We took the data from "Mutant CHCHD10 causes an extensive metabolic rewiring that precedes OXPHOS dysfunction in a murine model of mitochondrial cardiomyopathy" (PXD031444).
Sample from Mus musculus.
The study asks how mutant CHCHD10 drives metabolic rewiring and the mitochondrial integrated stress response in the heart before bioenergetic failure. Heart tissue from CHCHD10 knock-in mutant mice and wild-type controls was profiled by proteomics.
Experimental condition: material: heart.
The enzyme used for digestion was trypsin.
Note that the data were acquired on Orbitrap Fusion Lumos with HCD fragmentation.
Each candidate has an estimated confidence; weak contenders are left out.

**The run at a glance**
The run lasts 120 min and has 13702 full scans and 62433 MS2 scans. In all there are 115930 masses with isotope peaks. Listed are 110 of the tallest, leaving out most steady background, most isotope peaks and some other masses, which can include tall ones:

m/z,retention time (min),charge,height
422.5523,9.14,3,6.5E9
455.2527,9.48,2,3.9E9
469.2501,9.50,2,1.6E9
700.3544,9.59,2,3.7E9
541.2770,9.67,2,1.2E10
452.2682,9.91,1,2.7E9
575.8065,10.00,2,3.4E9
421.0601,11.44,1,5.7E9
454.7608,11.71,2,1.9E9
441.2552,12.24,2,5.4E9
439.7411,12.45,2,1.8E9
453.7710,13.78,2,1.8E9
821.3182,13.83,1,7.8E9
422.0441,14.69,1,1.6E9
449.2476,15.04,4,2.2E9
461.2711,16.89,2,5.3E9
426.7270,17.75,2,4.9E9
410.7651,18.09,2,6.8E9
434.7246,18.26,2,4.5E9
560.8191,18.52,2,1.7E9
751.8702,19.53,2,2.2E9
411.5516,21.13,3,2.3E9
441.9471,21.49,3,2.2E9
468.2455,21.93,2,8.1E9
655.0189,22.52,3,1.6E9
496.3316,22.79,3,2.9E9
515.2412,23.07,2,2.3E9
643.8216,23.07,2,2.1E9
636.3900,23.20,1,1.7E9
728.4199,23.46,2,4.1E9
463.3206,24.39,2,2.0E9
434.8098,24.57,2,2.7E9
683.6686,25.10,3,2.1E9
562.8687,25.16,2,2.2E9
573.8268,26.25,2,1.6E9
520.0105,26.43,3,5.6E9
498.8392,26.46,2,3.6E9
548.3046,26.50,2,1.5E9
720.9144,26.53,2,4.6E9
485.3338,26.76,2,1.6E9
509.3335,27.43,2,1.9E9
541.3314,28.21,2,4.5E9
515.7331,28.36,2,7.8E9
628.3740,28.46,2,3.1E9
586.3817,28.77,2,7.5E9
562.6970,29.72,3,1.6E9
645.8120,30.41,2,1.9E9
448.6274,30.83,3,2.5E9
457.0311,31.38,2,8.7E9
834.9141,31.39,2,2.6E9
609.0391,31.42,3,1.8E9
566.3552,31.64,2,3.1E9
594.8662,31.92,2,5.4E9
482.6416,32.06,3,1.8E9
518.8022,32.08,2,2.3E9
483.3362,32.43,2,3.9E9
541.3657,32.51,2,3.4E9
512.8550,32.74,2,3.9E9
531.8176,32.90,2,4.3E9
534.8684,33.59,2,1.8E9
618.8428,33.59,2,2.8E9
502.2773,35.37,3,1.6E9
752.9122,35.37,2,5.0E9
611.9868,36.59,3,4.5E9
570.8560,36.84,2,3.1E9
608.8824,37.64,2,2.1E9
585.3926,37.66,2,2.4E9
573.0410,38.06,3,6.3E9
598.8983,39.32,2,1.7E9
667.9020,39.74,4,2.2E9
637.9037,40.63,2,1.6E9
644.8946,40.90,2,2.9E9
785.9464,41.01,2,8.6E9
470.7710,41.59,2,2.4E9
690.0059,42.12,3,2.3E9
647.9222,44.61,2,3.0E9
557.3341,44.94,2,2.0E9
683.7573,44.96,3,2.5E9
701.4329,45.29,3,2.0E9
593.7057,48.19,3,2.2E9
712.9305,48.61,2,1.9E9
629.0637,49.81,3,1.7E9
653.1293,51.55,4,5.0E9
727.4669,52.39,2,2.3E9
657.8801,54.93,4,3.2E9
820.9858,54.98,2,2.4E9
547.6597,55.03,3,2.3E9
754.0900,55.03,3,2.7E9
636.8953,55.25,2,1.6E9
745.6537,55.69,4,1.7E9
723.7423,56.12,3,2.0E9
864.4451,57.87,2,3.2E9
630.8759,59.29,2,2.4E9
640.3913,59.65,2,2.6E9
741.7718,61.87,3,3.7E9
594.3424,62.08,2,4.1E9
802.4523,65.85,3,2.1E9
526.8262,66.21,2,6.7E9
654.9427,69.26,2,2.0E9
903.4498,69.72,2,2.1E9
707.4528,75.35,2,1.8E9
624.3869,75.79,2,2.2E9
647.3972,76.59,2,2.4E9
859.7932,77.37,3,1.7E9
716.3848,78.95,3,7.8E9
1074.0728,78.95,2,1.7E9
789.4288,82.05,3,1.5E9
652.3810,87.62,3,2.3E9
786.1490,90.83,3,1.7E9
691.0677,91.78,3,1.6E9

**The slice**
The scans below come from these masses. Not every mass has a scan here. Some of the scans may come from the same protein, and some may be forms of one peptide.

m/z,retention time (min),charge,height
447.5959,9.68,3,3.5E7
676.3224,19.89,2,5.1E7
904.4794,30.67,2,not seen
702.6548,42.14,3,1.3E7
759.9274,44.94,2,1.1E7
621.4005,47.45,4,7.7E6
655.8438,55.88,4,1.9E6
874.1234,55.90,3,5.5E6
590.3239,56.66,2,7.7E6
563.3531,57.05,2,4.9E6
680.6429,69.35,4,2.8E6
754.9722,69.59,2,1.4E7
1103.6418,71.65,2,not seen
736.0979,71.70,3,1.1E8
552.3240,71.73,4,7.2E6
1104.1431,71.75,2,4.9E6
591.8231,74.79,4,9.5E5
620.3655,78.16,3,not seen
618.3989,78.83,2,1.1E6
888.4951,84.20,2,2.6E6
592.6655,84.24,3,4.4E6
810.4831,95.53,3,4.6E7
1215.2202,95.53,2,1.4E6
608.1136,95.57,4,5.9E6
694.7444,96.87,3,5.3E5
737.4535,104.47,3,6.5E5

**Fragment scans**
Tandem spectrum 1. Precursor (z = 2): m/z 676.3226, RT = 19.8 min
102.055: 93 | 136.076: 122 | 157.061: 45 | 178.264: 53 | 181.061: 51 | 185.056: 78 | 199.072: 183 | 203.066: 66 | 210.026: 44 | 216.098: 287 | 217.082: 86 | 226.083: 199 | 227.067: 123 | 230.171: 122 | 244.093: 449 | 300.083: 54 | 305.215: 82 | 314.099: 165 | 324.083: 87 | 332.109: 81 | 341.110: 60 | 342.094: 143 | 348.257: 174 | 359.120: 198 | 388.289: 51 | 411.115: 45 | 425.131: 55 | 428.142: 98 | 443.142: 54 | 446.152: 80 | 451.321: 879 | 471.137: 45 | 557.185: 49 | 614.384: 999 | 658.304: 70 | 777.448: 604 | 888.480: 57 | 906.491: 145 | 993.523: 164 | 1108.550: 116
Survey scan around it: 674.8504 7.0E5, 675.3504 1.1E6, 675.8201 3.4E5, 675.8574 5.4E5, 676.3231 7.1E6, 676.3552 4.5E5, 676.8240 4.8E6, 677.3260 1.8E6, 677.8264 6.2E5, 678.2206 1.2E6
Labelled peaks: 102.06 imm. E; 136.08 imm. Y; 185.06 internal DS-H2O; 199.07 internal SE-H2O; 203.07 internal DS; 216.10 a2; 217.08 internal SE; 226.08 b2-H2O; 227.07 b2-NH3; 244.09 b2; 305.22 tag ion; 314.10 internal EDS-H2O; 332.11 internal EDS; 341.11 b3-H2O; 342.09 b3-NH3; 359.12 b3; 428.14 b4-H2O; 446.15 b4; 451.32 y1; 557.19 b5-H2O; 614.38 y2; 777.45 y3; 888.48 y4-H2O; 906.49 y4; 993.52 y5; 1108.55 y6
Best hit: NEDSEYYK[TMTpro]
Confidence: very strong
Close rivals: none
Source protein: Calsequestrin-2 (Casq2, O09161)

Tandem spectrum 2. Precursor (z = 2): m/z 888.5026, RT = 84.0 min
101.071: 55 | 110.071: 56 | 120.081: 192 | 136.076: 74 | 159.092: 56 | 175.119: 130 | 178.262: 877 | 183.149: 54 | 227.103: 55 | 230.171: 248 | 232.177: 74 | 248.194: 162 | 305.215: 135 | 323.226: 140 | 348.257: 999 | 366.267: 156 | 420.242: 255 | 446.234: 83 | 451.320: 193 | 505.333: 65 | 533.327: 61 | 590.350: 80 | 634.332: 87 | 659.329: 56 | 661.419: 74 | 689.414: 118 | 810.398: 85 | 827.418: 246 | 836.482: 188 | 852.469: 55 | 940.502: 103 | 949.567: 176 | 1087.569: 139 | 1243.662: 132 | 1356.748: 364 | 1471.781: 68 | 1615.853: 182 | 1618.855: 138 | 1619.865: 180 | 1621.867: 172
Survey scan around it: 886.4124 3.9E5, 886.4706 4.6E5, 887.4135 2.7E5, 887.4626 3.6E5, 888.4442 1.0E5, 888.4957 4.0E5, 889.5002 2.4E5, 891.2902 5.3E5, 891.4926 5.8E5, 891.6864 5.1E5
Labelled peaks: 101.07 imm. Q; 120.08 imm. F; 175.12 y1; 305.22 tag ion; 420.24 b1; 505.33 a2; 533.33 b2; 590.35 b3; 659.33 y6; 661.42 a4; 689.41 b4; 810.40 y8-NH3; 827.42 y8; 836.48 b5; 940.50 y9; 949.57 b6; 1087.57 y10; 1243.66 y12; 1356.75 y13
Best hit: [TMTpro]-DLGVFIPAPMAQGR
Confidence: strong
Close rivals: none
Source protein: Eukaryotic translation initiation factor 4 gamma 2 (Eif4g2, Q62448)

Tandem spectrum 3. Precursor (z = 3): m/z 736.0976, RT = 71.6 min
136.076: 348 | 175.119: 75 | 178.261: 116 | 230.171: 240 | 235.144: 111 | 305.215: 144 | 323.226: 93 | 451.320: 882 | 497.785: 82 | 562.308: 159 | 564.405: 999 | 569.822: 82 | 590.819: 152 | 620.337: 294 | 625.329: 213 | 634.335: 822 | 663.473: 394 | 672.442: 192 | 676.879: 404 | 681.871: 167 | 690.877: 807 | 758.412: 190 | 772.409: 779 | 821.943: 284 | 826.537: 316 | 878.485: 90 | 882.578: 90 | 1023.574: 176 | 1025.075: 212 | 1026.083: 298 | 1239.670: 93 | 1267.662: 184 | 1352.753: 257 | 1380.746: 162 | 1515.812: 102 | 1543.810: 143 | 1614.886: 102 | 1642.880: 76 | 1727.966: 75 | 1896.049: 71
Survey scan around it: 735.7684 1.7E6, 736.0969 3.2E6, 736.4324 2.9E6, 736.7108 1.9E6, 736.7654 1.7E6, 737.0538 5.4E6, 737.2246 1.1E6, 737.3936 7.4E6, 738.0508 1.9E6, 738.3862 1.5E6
Labelled peaks: 136.08 imm. Y; 305.22 tag ion; 451.32 y1; 497.79 b6^2; 562.31 b7^2; 564.41 y2; 590.82 b8^2; 625.33 b9-H2O^2; 634.34 b9^2; 663.47 y3; 681.87 b10-H2O^2; 690.88 b10^2; 772.41 b11^2; 821.94 b12^2; 826.54 y4; 878.49 b13^2; 1239.67 a9; 1267.66 b9; 1352.75 a10; 1380.75 b10; 1515.81 a11; 1543.81 b11; 1614.89 y12-H2O; 1642.88 b12; 1727.97 y13-H2O
Best hit: [TMTpro]-RLGFSEEGSLYVLK[TMTpro]
Confidence: very strong
Close rivals: none
Source protein: Calsequestrin-2 (Casq2, O09161)

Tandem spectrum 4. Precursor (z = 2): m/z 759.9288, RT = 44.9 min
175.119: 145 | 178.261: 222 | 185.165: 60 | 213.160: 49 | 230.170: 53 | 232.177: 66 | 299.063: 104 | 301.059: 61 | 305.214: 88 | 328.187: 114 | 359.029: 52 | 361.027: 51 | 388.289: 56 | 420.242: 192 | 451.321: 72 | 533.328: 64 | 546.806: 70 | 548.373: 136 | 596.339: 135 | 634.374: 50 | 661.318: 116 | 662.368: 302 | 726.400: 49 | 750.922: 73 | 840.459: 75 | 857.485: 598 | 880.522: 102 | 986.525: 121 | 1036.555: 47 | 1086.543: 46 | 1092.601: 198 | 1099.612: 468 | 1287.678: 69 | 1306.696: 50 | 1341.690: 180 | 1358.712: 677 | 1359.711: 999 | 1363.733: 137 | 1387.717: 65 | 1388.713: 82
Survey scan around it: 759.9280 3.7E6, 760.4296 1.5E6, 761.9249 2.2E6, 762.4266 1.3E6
Labelled peaks: 175.12 y1; 305.21 tag ion; 420.24 b1; 533.33 b2; 634.37 a3; 662.37 b3; 750.92 parent-H2O^2; 840.46 y8-NH3; 857.49 y8; 986.53 y9; 1099.61 y10
Best hit: [TMTpro]-DLEPGSTVQLR
Confidence: strong
Close rivals: none
Source protein: Alpha-1B-glycoprotein (A1bg, Q19LI2)

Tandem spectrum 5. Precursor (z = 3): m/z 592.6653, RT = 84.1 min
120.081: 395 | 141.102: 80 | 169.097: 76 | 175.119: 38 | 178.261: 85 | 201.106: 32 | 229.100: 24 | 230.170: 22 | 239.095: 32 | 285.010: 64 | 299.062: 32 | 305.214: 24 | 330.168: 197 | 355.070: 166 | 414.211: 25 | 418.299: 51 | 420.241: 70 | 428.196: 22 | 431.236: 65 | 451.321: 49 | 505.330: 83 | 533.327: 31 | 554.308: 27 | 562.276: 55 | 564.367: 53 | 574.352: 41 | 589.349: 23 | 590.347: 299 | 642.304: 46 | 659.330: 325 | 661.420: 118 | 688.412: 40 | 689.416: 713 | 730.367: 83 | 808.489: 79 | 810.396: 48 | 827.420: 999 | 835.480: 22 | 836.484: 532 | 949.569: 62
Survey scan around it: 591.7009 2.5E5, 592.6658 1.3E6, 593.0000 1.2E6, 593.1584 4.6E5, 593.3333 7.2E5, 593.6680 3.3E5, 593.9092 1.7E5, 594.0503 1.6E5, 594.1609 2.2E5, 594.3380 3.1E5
The same neutral mass as scan 2, at another charge and at about the same time. The peaks in common include that scan's b2, b3, b4, b5, b6, y1, y6 and y8.
Labelled peaks: 120.08 imm. F; 141.10 internal PA-CO; 169.10 internal PA; 175.12 y1; 201.11 internal PM-CO; 229.10 internal PM; 305.21 tag ion; 330.17 y6^2; 414.21 y8^2; 420.24 b1; 428.20 internal PMAQ; 431.24 y4; 505.33 a2; 533.33 b2; 562.28 y5; 590.35 b3; 642.30 y6-NH3; 659.33 y6; 661.42 a4; 689.42 b4; 730.37 y7; 808.49 a5; 810.40 y8-NH3; 827.42 y8; 836.48 b5; 949.57 b6
Best hit: [TMTpro]-DLGVFIPAPMAQGR
Confidence: very strong
Close rivals: none
Source protein: Eukaryotic translation initiation factor 4 gamma 2 (Eif4g2, Q62448)

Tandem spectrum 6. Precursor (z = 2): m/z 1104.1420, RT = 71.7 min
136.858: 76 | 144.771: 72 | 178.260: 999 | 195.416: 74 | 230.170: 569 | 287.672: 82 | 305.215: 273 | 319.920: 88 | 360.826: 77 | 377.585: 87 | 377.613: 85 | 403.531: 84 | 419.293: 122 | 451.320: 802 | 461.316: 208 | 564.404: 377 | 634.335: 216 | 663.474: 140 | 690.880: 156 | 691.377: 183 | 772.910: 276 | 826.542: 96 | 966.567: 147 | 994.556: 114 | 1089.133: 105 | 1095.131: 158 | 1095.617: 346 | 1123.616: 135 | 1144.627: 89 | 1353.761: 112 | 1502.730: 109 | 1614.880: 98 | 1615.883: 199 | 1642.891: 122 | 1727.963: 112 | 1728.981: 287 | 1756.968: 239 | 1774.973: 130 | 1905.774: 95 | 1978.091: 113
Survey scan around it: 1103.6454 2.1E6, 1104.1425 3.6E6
Labelled peaks: 305.22 tag ion; 451.32 y1; 461.32 b1; 564.40 y2; 634.34 b9^2; 663.47 y3; 690.88 b10^2; 691.38 b10^2+i; 826.54 y4; 966.57 a6; 994.56 b6; 1095.13 parent-NH3^2; 1095.62 a7; 1123.62 b7; 1614.88 y12-H2O; 1615.88 y12-NH3; 1642.89 b12; 1727.96 y13-H2O
Best hit: [TMTpro]-RLGFSEEGSLYVLK[TMTpro] isolated at M+1
Confidence: very strong
Close rivals: none
Source protein: Calsequestrin-2 (Casq2, O09161)

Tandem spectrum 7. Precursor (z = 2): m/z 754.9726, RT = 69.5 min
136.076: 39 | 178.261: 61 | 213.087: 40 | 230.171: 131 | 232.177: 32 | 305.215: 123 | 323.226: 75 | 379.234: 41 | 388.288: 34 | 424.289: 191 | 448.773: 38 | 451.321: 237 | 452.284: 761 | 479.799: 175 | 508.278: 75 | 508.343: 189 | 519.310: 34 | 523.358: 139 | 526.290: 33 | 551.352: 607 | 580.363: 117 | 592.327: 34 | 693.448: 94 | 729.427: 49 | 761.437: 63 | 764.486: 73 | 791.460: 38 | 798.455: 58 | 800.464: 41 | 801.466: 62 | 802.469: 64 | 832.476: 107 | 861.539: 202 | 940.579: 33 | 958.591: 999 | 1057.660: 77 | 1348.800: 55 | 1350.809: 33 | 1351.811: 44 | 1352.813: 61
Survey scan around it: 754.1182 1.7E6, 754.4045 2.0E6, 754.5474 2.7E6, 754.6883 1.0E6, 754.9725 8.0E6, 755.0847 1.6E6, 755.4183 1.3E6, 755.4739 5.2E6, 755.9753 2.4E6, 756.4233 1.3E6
Labelled peaks: 305.22 tag ion; 379.23 internal PPAL; 424.29 a1; 451.32 y1; 452.28 b1; 479.80 y6^2; 508.28 internal PPALE; 523.36 a2; 551.35 b2; 580.36 y2; 693.45 y3; 764.49 y4; 861.54 y5; 940.58 y6-H2O; 958.59 y6; 1057.66 y7
Best hit: [TMTpro]-FVPPALEK[TMTpro]
Confidence: very strong
Close rivals: none
Source protein: NAD(P)H-hydrate epimerase (Naxe, Q8K4Z3)

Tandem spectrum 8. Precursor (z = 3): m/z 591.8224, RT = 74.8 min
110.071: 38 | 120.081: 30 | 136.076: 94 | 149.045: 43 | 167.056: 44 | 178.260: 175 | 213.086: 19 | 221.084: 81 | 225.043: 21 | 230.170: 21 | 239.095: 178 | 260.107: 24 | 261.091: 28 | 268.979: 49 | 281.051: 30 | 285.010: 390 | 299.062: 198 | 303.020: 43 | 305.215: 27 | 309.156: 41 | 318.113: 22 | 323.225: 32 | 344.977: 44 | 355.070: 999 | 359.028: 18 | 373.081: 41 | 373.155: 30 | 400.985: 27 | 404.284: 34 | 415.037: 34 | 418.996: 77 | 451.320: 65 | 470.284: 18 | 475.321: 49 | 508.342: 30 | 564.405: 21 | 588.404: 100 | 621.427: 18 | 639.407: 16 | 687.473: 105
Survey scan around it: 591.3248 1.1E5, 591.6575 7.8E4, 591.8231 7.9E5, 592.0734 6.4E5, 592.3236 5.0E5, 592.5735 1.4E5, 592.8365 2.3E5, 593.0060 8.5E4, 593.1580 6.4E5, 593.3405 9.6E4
Labelled peaks: nothing assigned
Best hit: no peptide assigned

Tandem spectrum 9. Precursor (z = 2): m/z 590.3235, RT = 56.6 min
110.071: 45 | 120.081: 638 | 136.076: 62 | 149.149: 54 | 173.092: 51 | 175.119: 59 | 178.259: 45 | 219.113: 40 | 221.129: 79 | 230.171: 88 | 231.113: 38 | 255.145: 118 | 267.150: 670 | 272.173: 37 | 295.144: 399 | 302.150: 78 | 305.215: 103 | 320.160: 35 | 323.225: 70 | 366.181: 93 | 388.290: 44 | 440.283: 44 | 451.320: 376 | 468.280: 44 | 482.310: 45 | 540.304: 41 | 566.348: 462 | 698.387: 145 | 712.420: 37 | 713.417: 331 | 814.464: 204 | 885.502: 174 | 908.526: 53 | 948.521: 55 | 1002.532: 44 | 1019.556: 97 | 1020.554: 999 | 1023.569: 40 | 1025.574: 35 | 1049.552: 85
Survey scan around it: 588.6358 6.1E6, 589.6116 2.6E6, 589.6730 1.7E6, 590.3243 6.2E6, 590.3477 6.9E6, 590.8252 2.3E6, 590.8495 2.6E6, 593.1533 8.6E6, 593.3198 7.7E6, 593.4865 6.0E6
Labelled peaks: 120.08 imm. F; 173.09 internal AT; 219.11 internal FA; 267.15 a2; 295.14 b2; 302.15 internal FAT-H2O; 305.22 tag ion; 320.16 internal FAT; 366.18 b3; 451.32 y1; 566.35 y2; 713.42 y3; 814.46 y4; 885.50 y5
Best hit: FFATFDK[TMTpro]
Confidence: very strong
Close rivals: none
Source protein: Calsequestrin-2 (Casq2, O09161)

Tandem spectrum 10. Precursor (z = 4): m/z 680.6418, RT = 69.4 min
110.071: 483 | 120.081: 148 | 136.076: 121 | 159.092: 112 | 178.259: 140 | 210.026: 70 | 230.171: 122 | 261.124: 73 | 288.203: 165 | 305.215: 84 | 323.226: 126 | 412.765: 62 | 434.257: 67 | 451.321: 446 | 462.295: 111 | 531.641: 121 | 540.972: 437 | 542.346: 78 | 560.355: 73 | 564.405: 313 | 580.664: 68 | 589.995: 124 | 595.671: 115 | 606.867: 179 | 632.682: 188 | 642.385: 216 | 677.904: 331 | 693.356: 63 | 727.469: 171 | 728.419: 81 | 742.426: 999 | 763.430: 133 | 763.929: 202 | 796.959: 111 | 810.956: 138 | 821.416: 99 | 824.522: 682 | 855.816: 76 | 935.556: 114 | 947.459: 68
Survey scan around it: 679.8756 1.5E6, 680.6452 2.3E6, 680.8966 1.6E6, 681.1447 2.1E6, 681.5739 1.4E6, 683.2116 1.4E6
Labelled peaks: 110.07 imm. H; 120.08 imm. F; 136.08 imm. Y; 261.12 internal PY; 305.22 tag ion; 412.77 y4^2; 451.32 y1; 540.97 b9^3; 542.35 b4^2; 564.41 y2; 590.00 b10^3; 606.87 b5^2; 632.68 b11^3; 642.39 b6^2; 677.90 b7^2; 727.47 y3; 742.43 b8^2; 810.96 b9^2; 824.52 y4; 935.56 y5-NH3
Best hit: [TMTpro]-K[TMTpro]AFQEAAEHFQPYIK[TMTpro]
Confidence: very strong
Close rivals: none
Source protein: Calsequestrin-2 (Casq2, O09161)

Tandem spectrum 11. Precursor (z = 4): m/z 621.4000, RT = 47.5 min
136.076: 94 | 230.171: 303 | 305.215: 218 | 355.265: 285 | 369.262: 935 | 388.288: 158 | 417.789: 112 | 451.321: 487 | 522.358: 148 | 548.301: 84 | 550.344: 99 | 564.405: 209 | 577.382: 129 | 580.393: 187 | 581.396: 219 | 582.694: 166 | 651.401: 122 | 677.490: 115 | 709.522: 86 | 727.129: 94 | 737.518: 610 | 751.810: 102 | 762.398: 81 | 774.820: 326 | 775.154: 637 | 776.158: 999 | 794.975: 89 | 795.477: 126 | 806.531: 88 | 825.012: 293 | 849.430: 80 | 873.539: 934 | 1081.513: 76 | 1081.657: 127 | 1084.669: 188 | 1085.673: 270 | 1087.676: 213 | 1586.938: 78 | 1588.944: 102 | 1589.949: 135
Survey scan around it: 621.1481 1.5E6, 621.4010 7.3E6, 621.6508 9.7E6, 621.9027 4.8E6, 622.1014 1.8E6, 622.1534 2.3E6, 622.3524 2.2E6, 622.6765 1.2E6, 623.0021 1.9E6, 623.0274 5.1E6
Labelled peaks: 305.22 tag ion; 369.26 b1^2; 417.79 b2^2; 451.32 y1; 550.34 y9^3; 564.41 y2; 582.69 y10^3; 677.49 y3; 709.52 a1; 737.52 b1; 806.53 y4; 825.01 y9^2; 873.54 y10^2
Best hit: [TMTpro]-K[TMTpro]PPPSK[TMTpro]EELLK[TMTpro]
Confidence: very strong
Close rivals: none
Source protein: Eukaryotic translation initiation factor 4 gamma 2 (Eif4g2, Q62448)

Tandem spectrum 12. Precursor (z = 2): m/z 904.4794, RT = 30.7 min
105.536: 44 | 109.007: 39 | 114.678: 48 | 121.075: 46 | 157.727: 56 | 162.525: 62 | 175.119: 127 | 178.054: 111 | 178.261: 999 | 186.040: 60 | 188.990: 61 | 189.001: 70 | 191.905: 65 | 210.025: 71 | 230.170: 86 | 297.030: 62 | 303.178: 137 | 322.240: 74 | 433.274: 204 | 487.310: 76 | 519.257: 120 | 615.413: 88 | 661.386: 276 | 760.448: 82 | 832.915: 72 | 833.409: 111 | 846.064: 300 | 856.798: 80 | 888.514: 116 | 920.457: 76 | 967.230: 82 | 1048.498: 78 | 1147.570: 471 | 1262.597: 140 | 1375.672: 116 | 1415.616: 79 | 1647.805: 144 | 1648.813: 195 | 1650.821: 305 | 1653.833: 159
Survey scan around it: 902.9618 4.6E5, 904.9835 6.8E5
Labelled peaks: 175.12 y1; 303.18 y3; 433.27 b1; 519.26 y5; 661.39 b3; 760.45 b4; 833.41 y8; 888.51 b5; 920.46 y9; 1048.50 y10; 1147.57 y11; 1262.60 y12; 1375.67 y13
Best hit: [TMTpro]-QLDVQSSQVSEAGR
Confidence: very strong
Close rivals: none
Source protein: Zinc finger CCCH domain-containing protein 14 (Zc3h14, Q8BJ05)

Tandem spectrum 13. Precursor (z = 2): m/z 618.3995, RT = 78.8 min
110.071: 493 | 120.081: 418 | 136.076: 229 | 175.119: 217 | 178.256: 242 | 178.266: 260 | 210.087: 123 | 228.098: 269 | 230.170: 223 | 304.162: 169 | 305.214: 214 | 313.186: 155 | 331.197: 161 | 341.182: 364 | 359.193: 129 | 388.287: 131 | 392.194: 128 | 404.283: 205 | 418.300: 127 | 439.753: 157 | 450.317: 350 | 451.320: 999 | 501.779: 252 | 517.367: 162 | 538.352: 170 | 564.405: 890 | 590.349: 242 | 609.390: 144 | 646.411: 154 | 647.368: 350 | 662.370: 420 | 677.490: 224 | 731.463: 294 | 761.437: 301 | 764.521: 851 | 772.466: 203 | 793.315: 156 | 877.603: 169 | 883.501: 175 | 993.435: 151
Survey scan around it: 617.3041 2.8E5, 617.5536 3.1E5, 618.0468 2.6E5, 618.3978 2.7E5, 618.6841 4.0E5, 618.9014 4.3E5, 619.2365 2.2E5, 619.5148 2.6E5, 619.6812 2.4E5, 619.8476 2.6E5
Labelled peaks: 228.10 b3-H2O; 305.21 tag ion; 331.20 a4; 341.18 b4-H2O; 359.19 b4; 451.32 y1; 564.41 y2; 609.39 parent-H2O^2; 677.49 y3; 764.52 y4; 877.60 y5
Best hit: ASSLISLLK[TMTpro]
Confidence: very strong
Close rivals: none
Source protein: Eukaryotic translation initiation factor 4 gamma 2 (Eif4g2, Q62448)

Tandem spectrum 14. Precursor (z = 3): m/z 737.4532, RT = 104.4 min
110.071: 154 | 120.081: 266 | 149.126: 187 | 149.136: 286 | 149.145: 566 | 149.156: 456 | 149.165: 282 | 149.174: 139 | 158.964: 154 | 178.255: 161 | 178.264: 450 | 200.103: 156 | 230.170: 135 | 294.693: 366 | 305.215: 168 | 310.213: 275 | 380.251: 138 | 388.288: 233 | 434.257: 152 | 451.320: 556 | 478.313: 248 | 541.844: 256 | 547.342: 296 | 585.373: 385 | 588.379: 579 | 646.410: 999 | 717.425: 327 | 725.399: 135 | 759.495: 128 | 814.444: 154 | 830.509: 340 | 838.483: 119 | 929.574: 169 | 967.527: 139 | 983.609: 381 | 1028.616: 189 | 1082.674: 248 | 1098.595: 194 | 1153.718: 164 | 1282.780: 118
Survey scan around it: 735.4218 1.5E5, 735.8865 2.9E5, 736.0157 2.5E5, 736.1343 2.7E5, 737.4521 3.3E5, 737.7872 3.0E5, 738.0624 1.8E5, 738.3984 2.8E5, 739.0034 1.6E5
Labelled peaks: 110.07 imm. H; 200.10 internal AQ; 294.69 y2^2; 305.22 tag ion; 434.26 b1; 451.32 y1; 547.34 b2; 588.38 y2; 646.41 b3; 717.43 y3; 759.50 b4; 830.51 y4; 929.57 y5; 983.61 b6; 1082.67 b7; 1153.72 b8
Best hit: [TMTpro]-EIVLE[Dehydrated]LVAQVLEHK[TMTpro]
Confidence: strong
Close rivals: none
Source protein: Calsequestrin-2 (Casq2, O09161)

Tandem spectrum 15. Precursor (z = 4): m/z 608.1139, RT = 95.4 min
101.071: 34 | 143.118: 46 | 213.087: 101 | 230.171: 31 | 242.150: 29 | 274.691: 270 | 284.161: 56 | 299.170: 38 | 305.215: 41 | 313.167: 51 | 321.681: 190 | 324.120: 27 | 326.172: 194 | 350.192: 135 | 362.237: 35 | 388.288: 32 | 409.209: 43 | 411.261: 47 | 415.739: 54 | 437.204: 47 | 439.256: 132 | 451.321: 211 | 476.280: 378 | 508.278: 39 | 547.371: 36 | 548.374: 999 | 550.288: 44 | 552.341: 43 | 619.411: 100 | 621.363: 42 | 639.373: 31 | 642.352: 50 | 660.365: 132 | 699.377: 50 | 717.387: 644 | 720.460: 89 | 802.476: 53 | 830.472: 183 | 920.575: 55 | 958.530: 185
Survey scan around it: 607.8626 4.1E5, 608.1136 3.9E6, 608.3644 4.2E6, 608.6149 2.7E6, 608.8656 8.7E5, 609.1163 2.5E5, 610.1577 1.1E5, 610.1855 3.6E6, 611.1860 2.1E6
Labelled peaks: 101.07 imm. Q; 213.09 internal PD; 242.15 internal IQ; 274.69 y2^2; 299.17 internal GIQ; 305.22 tag ion; 326.17 internal PDL; 362.24 b1; 439.26 internal PDLL; 451.32 y1; 476.28 b2; 548.37 y2; 552.34 internal PDLLI; 619.41 y3; 639.37 internal PDLLIS; 642.35 b4-H2O; 660.37 b4; 699.38 b5-H2O; 717.39 b5; 720.46 y4; 802.48 a6; 830.47 b6; 920.58 y6; 958.53 b7
Best hit: [TMTpro]-GNPSGIQPDLLISLTAPK[TMTpro]
Confidence: very strong
Close rivals: none
Source protein: NAD(P)H-hydrate epimerase (Naxe, Q8K4Z3)

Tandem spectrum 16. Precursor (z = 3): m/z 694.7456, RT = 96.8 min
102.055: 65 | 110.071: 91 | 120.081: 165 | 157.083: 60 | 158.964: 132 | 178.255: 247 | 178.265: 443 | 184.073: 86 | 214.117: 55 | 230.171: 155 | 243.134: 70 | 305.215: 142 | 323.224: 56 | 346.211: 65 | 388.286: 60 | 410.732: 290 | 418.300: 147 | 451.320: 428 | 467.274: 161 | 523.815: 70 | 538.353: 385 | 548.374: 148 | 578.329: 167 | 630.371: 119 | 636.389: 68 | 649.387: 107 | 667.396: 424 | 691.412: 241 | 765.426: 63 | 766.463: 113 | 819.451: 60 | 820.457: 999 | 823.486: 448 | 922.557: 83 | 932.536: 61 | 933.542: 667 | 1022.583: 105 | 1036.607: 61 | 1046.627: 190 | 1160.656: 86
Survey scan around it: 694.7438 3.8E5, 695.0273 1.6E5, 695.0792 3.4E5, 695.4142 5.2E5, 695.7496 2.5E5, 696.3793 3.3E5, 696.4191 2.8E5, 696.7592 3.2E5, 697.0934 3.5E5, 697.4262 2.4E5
Labelled peaks: 102.06 imm. E; 214.12 internal NV; 243.13 internal LE; 305.22 tag ion; 418.30 b1; 451.32 y1; 538.35 y2; 578.33 b2; 649.39 y3-H2O; 667.40 y3; 691.41 b3; 766.46 y4; 820.46 b4; 823.49 y5; 922.56 y6; 933.54 b5; 1036.61 y7; 1046.63 b6
Best hit: [TMTpro]-LC[Carbamidomethyl]LELLNVGVESK[TMTpro]
Confidence: very strong
Close rivals: none
Source protein: Eukaryotic translation initiation factor 4 gamma 2 (Eif4g2, Q62448)

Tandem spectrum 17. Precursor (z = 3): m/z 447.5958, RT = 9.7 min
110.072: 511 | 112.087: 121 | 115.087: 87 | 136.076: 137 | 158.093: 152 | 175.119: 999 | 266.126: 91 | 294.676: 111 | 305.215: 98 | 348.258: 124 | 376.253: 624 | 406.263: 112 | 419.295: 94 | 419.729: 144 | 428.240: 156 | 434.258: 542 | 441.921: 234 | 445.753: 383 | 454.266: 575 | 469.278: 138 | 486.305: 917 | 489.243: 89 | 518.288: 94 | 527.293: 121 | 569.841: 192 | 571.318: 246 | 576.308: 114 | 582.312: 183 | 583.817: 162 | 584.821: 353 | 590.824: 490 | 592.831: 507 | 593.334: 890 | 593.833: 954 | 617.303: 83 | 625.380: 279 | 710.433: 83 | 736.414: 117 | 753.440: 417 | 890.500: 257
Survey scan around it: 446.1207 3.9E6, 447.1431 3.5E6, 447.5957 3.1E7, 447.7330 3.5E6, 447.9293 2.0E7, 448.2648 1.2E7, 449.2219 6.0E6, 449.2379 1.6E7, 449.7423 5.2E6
Labelled peaks: 110.07 imm. H; 112.09 imm. R-NH3; 158.09 y1-NH3; 175.12 y1; 266.13 internal HQ; 305.22 tag ion; 406.26 a1; 419.73 b4-NH3^2; 428.24 b4^2; 434.26 b1; 441.92 parent-NH3^3; 445.75 y7-NH3^2; 454.27 y7^2; 469.28 y4-NH3; 486.31 y4; 518.29 b6-H2O^2; 527.29 b6^2; 571.32 b2; 625.38 y5-NH3; 753.44 y6-NH3; 890.50 y7-NH3
Best hit: [TMTpro]-EHQRPTLR
Confidence: very strong
Close rivals: none
Source protein: Calsequestrin-2 (Casq2, O09161)

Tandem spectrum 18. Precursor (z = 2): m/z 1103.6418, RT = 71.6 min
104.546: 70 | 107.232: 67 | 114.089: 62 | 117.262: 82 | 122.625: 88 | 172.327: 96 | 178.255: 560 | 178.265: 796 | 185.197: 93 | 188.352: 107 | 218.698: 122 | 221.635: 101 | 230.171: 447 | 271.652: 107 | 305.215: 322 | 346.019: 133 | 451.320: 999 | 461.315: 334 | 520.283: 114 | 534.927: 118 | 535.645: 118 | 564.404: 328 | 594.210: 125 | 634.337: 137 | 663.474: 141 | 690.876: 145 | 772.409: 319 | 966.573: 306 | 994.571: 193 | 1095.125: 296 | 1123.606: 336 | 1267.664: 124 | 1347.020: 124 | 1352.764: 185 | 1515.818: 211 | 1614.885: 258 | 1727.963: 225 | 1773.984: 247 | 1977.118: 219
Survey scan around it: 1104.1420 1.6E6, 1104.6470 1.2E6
Same neutral mass as scan 3, at another charge and at about the same time. Recurring here: scan 3's b9, b9^2, b10^2, b11^2, y1, y2 and y3.
Labelled peaks: 305.22 tag ion; 451.32 y1; 461.32 b1; 564.40 y2; 634.34 b9^2; 663.47 y3; 690.88 b10^2; 772.41 b11^2; 966.57 a6; 994.57 b6; 1095.13 parent-NH3^2; 1123.61 b7; 1267.66 b9; 1614.89 y12-H2O; 1727.96 y13-H2O
Best hit: [TMTpro]-RLGFSEEGSLYVLK[TMTpro]
Confidence: very strong
Close rivals: none
Source protein: Calsequestrin-2 (Casq2, O09161)

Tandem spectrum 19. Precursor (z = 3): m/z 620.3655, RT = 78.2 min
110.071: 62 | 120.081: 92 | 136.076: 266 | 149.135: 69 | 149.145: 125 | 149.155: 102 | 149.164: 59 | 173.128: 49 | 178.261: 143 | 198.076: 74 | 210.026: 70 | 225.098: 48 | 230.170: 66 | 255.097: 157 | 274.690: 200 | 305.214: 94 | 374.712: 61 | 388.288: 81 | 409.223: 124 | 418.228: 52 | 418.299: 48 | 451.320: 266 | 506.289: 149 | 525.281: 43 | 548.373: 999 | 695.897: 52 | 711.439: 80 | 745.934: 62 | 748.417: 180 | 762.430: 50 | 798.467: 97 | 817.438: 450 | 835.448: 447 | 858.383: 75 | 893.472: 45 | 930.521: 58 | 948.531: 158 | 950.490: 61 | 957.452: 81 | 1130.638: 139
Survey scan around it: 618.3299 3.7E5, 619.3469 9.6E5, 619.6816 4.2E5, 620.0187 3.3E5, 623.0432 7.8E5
Labelled peaks: 136.08 imm. Y; 274.69 y2^2; 305.21 tag ion; 451.32 y1; 506.29 b2; 548.37 y2; 711.44 y3; 748.42 b4; 798.47 y4; 817.44 b5-H2O; 835.45 b5; 930.52 b6-H2O; 948.53 b6; 1130.64 b8-H2O
Best hit: [TMTpro]-SNLESILSYPK[TMTpro]
Confidence: very strong
Close rivals: none
Source protein: Plasma protease C1 inhibitor (Serping1, P97290)

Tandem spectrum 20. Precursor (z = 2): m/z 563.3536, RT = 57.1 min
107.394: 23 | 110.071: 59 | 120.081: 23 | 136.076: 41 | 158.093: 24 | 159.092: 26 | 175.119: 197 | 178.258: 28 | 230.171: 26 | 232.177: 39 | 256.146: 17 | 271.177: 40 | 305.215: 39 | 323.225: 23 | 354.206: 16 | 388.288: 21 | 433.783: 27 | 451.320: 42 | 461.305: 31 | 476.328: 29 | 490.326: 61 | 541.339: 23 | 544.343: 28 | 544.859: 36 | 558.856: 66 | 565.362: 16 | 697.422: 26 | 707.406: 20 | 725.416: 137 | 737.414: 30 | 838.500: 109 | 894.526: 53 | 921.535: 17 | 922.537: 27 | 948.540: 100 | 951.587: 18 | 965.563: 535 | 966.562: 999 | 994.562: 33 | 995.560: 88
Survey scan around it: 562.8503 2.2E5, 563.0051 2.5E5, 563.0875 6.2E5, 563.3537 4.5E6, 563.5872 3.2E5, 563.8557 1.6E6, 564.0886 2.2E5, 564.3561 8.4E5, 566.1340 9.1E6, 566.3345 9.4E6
Labelled peaks: 136.08 imm. Y; 158.09 y1-NH3; 175.12 y1; 271.18 y2-NH3; 305.22 tag ion; 461.31 b2; 544.34 b3-H2O; 697.42 a4; 707.41 b4-H2O; 725.42 b4; 838.50 b5; 951.59 b6
Best hit: [TMTpro]-GVTYLLR
Confidence: strong
Close rivals: none
Source protein: Alpha-1B-glycoprotein (A1bg, Q19LI2)

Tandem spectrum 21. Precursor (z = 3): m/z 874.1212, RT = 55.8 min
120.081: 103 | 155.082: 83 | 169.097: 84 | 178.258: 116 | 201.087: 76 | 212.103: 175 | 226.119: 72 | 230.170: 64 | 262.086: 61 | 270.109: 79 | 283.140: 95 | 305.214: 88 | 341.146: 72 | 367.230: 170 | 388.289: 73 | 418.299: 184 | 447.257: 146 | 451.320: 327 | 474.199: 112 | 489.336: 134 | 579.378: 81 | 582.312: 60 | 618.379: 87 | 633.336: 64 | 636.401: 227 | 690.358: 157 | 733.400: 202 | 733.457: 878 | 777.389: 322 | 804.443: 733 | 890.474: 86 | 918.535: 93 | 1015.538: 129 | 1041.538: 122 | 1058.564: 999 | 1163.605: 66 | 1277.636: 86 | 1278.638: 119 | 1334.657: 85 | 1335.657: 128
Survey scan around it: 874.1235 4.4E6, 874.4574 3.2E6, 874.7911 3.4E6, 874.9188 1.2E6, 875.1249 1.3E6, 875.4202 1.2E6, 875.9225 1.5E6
Labelled peaks: 120.08 imm. F; 155.08 internal GP; 169.10 internal AP; 201.09 internal AE; 212.10 internal PN; 226.12 internal QP; 270.11 internal DGP; 283.14 internal APN; 305.21 tag ion; 341.15 internal DGPA; 367.23 y4^2; 418.30 b1; 451.32 y1; 474.20 internal PNFD; 489.34 b2; 579.38 y2; 618.38 b3; 636.40 y3; 733.40 b4; 733.46 y4; 804.44 b5; 918.54 y6; 1015.54 b7; 1277.64 b9; 1278.64 b9+i; 1334.66 b10; 1335.66 b10+i
Best hit: [TMTpro]-LAEDAPNFDGPAAEGQPGQK[TMTpro]
Confidence: very strong
Close rivals: none
Source protein: Eukaryotic translation initiation factor 4 gamma 2 (Eif4g2, Q62448)

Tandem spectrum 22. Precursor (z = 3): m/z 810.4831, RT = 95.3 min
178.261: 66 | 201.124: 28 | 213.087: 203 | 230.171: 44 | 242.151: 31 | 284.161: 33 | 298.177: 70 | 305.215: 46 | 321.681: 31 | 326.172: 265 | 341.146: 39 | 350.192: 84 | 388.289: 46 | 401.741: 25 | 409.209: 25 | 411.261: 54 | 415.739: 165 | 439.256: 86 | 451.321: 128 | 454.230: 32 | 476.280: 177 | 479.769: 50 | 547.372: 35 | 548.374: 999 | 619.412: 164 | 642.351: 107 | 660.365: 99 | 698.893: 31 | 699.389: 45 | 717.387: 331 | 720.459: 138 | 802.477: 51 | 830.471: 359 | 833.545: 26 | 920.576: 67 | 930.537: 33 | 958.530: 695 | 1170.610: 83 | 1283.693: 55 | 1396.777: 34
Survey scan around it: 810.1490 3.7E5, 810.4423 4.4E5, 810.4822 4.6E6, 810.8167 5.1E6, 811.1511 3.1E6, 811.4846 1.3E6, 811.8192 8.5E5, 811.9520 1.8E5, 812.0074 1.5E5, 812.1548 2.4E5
The same neutral mass as scan 15, in a different charge state and at about the same time. Recurring here: that scan's b5, b6, b7, y1, y2, y3, y4 and y6.
Labelled peaks: 201.12 internal IS; 213.09 internal PD; 242.15 internal IQ; 305.22 tag ion; 326.17 internal PDL; 341.15 internal QPD; 439.26 internal PDLL; 451.32 y1; 454.23 internal IQPD; 476.28 b2; 548.37 y2; 619.41 y3; 642.35 b4-H2O; 660.37 b4; 717.39 b5; 720.46 y4; 802.48 a6; 830.47 b6; 833.55 y5; 920.58 y6; 930.54 a7; 958.53 b7; 1170.61 b9; 1283.69 b10; 1396.78 b11
Best hit: [TMTpro]-GNPSGIQPDLLISLTAPK[TMTpro]
Confidence: very strong
Close rivals: none
Source protein: NAD(P)H-hydrate epimerase (Naxe, Q8K4Z3)

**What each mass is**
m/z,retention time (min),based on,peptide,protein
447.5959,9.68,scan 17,[TMTpro]-EHQRPTLR,Casq2
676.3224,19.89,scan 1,NEDSEYYK[TMTpro],Casq2
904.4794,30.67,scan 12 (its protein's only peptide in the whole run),[TMTpro]-QLDVQSSQVSEAGR,Zc3h14 (rests on one peptide)
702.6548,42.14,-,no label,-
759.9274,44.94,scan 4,[TMTpro]-DLEPGSTVQLR,A1bg
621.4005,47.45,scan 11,[TMTpro]-K[TMTpro]PPPSK[TMTpro]EELLK[TMTpro],Eif4g2
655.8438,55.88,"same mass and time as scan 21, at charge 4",[TMTpro]-LAEDAPNFDGPAAEGQPGQK[TMTpro],Eif4g2
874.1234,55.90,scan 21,[TMTpro]-LAEDAPNFDGPAAEGQPGQK[TMTpro],Eif4g2
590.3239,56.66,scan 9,FFATFDK[TMTpro],Casq2
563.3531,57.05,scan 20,[TMTpro]-GVTYLLR,A1bg
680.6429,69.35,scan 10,[TMTpro]-K[TMTpro]AFQEAAEHFQPYIK[TMTpro],Casq2
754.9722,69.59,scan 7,[TMTpro]-FVPPALEK[TMTpro],Naxe
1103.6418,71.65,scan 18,[TMTpro]-RLGFSEEGSLYVLK[TMTpro],Casq2
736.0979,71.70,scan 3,[TMTpro]-RLGFSEEGSLYVLK[TMTpro],Casq2
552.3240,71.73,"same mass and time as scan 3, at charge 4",[TMTpro]-RLGFSEEGSLYVLK[TMTpro],Casq2
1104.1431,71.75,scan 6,[TMTpro]-RLGFSEEGSLYVLK[TMTpro] isolated at M+1,Casq2
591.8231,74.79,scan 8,no label,-
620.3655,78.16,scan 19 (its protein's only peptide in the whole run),[TMTpro]-SNLESILSYPK[TMTpro],Serping1 (rests on one peptide)
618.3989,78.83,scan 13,ASSLISLLK[TMTpro],Eif4g2
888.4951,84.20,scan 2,[TMTpro]-DLGVFIPAPMAQGR,Eif4g2
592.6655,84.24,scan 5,[TMTpro]-DLGVFIPAPMAQGR,Eif4g2
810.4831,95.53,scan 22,[TMTpro]-GNPSGIQPDLLISLTAPK[TMTpro],Naxe
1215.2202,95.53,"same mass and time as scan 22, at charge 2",[TMTpro]-GNPSGIQPDLLISLTAPK[TMTpro],Naxe
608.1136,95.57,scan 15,[TMTpro]-GNPSGIQPDLLISLTAPK[TMTpro],Naxe
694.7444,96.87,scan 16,[TMTpro]-LC[Carbamidomethyl]LELLNVGVESK[TMTpro],Eif4g2
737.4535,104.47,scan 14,[TMTpro]-EIVLE[Dehydrated]LVAQVLEHK[TMTpro],Casq2

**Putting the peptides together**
- Scans 1, 3, 6, 9, 10, 14, 17 and 18: 6 peptides of Calsequestrin-2 (Casq2, O09161). These scans cover residues 74-87, 105-118, 173-201 and 243-250 of its 415 residues.
- Scans 2, 5, 11, 13, 16 and 21: 5 peptides of Eukaryotic translation initiation factor 4 gamma 2 (Eif4g2, Q62448). These scans cover residues 96-108, 139-158, 333-346, 535-545 and 599-607 of its 906 residues.
- Scans 4 and 20: 2 peptides of Alpha-1B-glycoprotein (A1bg, Q19LI2). These scans cover residues 159-165 and 332-342 of its 512 residues.
- Scans 7, 15 and 22: 2 peptides of NAD(P)H-hydrate epimerase (Naxe, Q8K4Z3). These scans cover residues 222-239 and 256-263 of its 282 residues.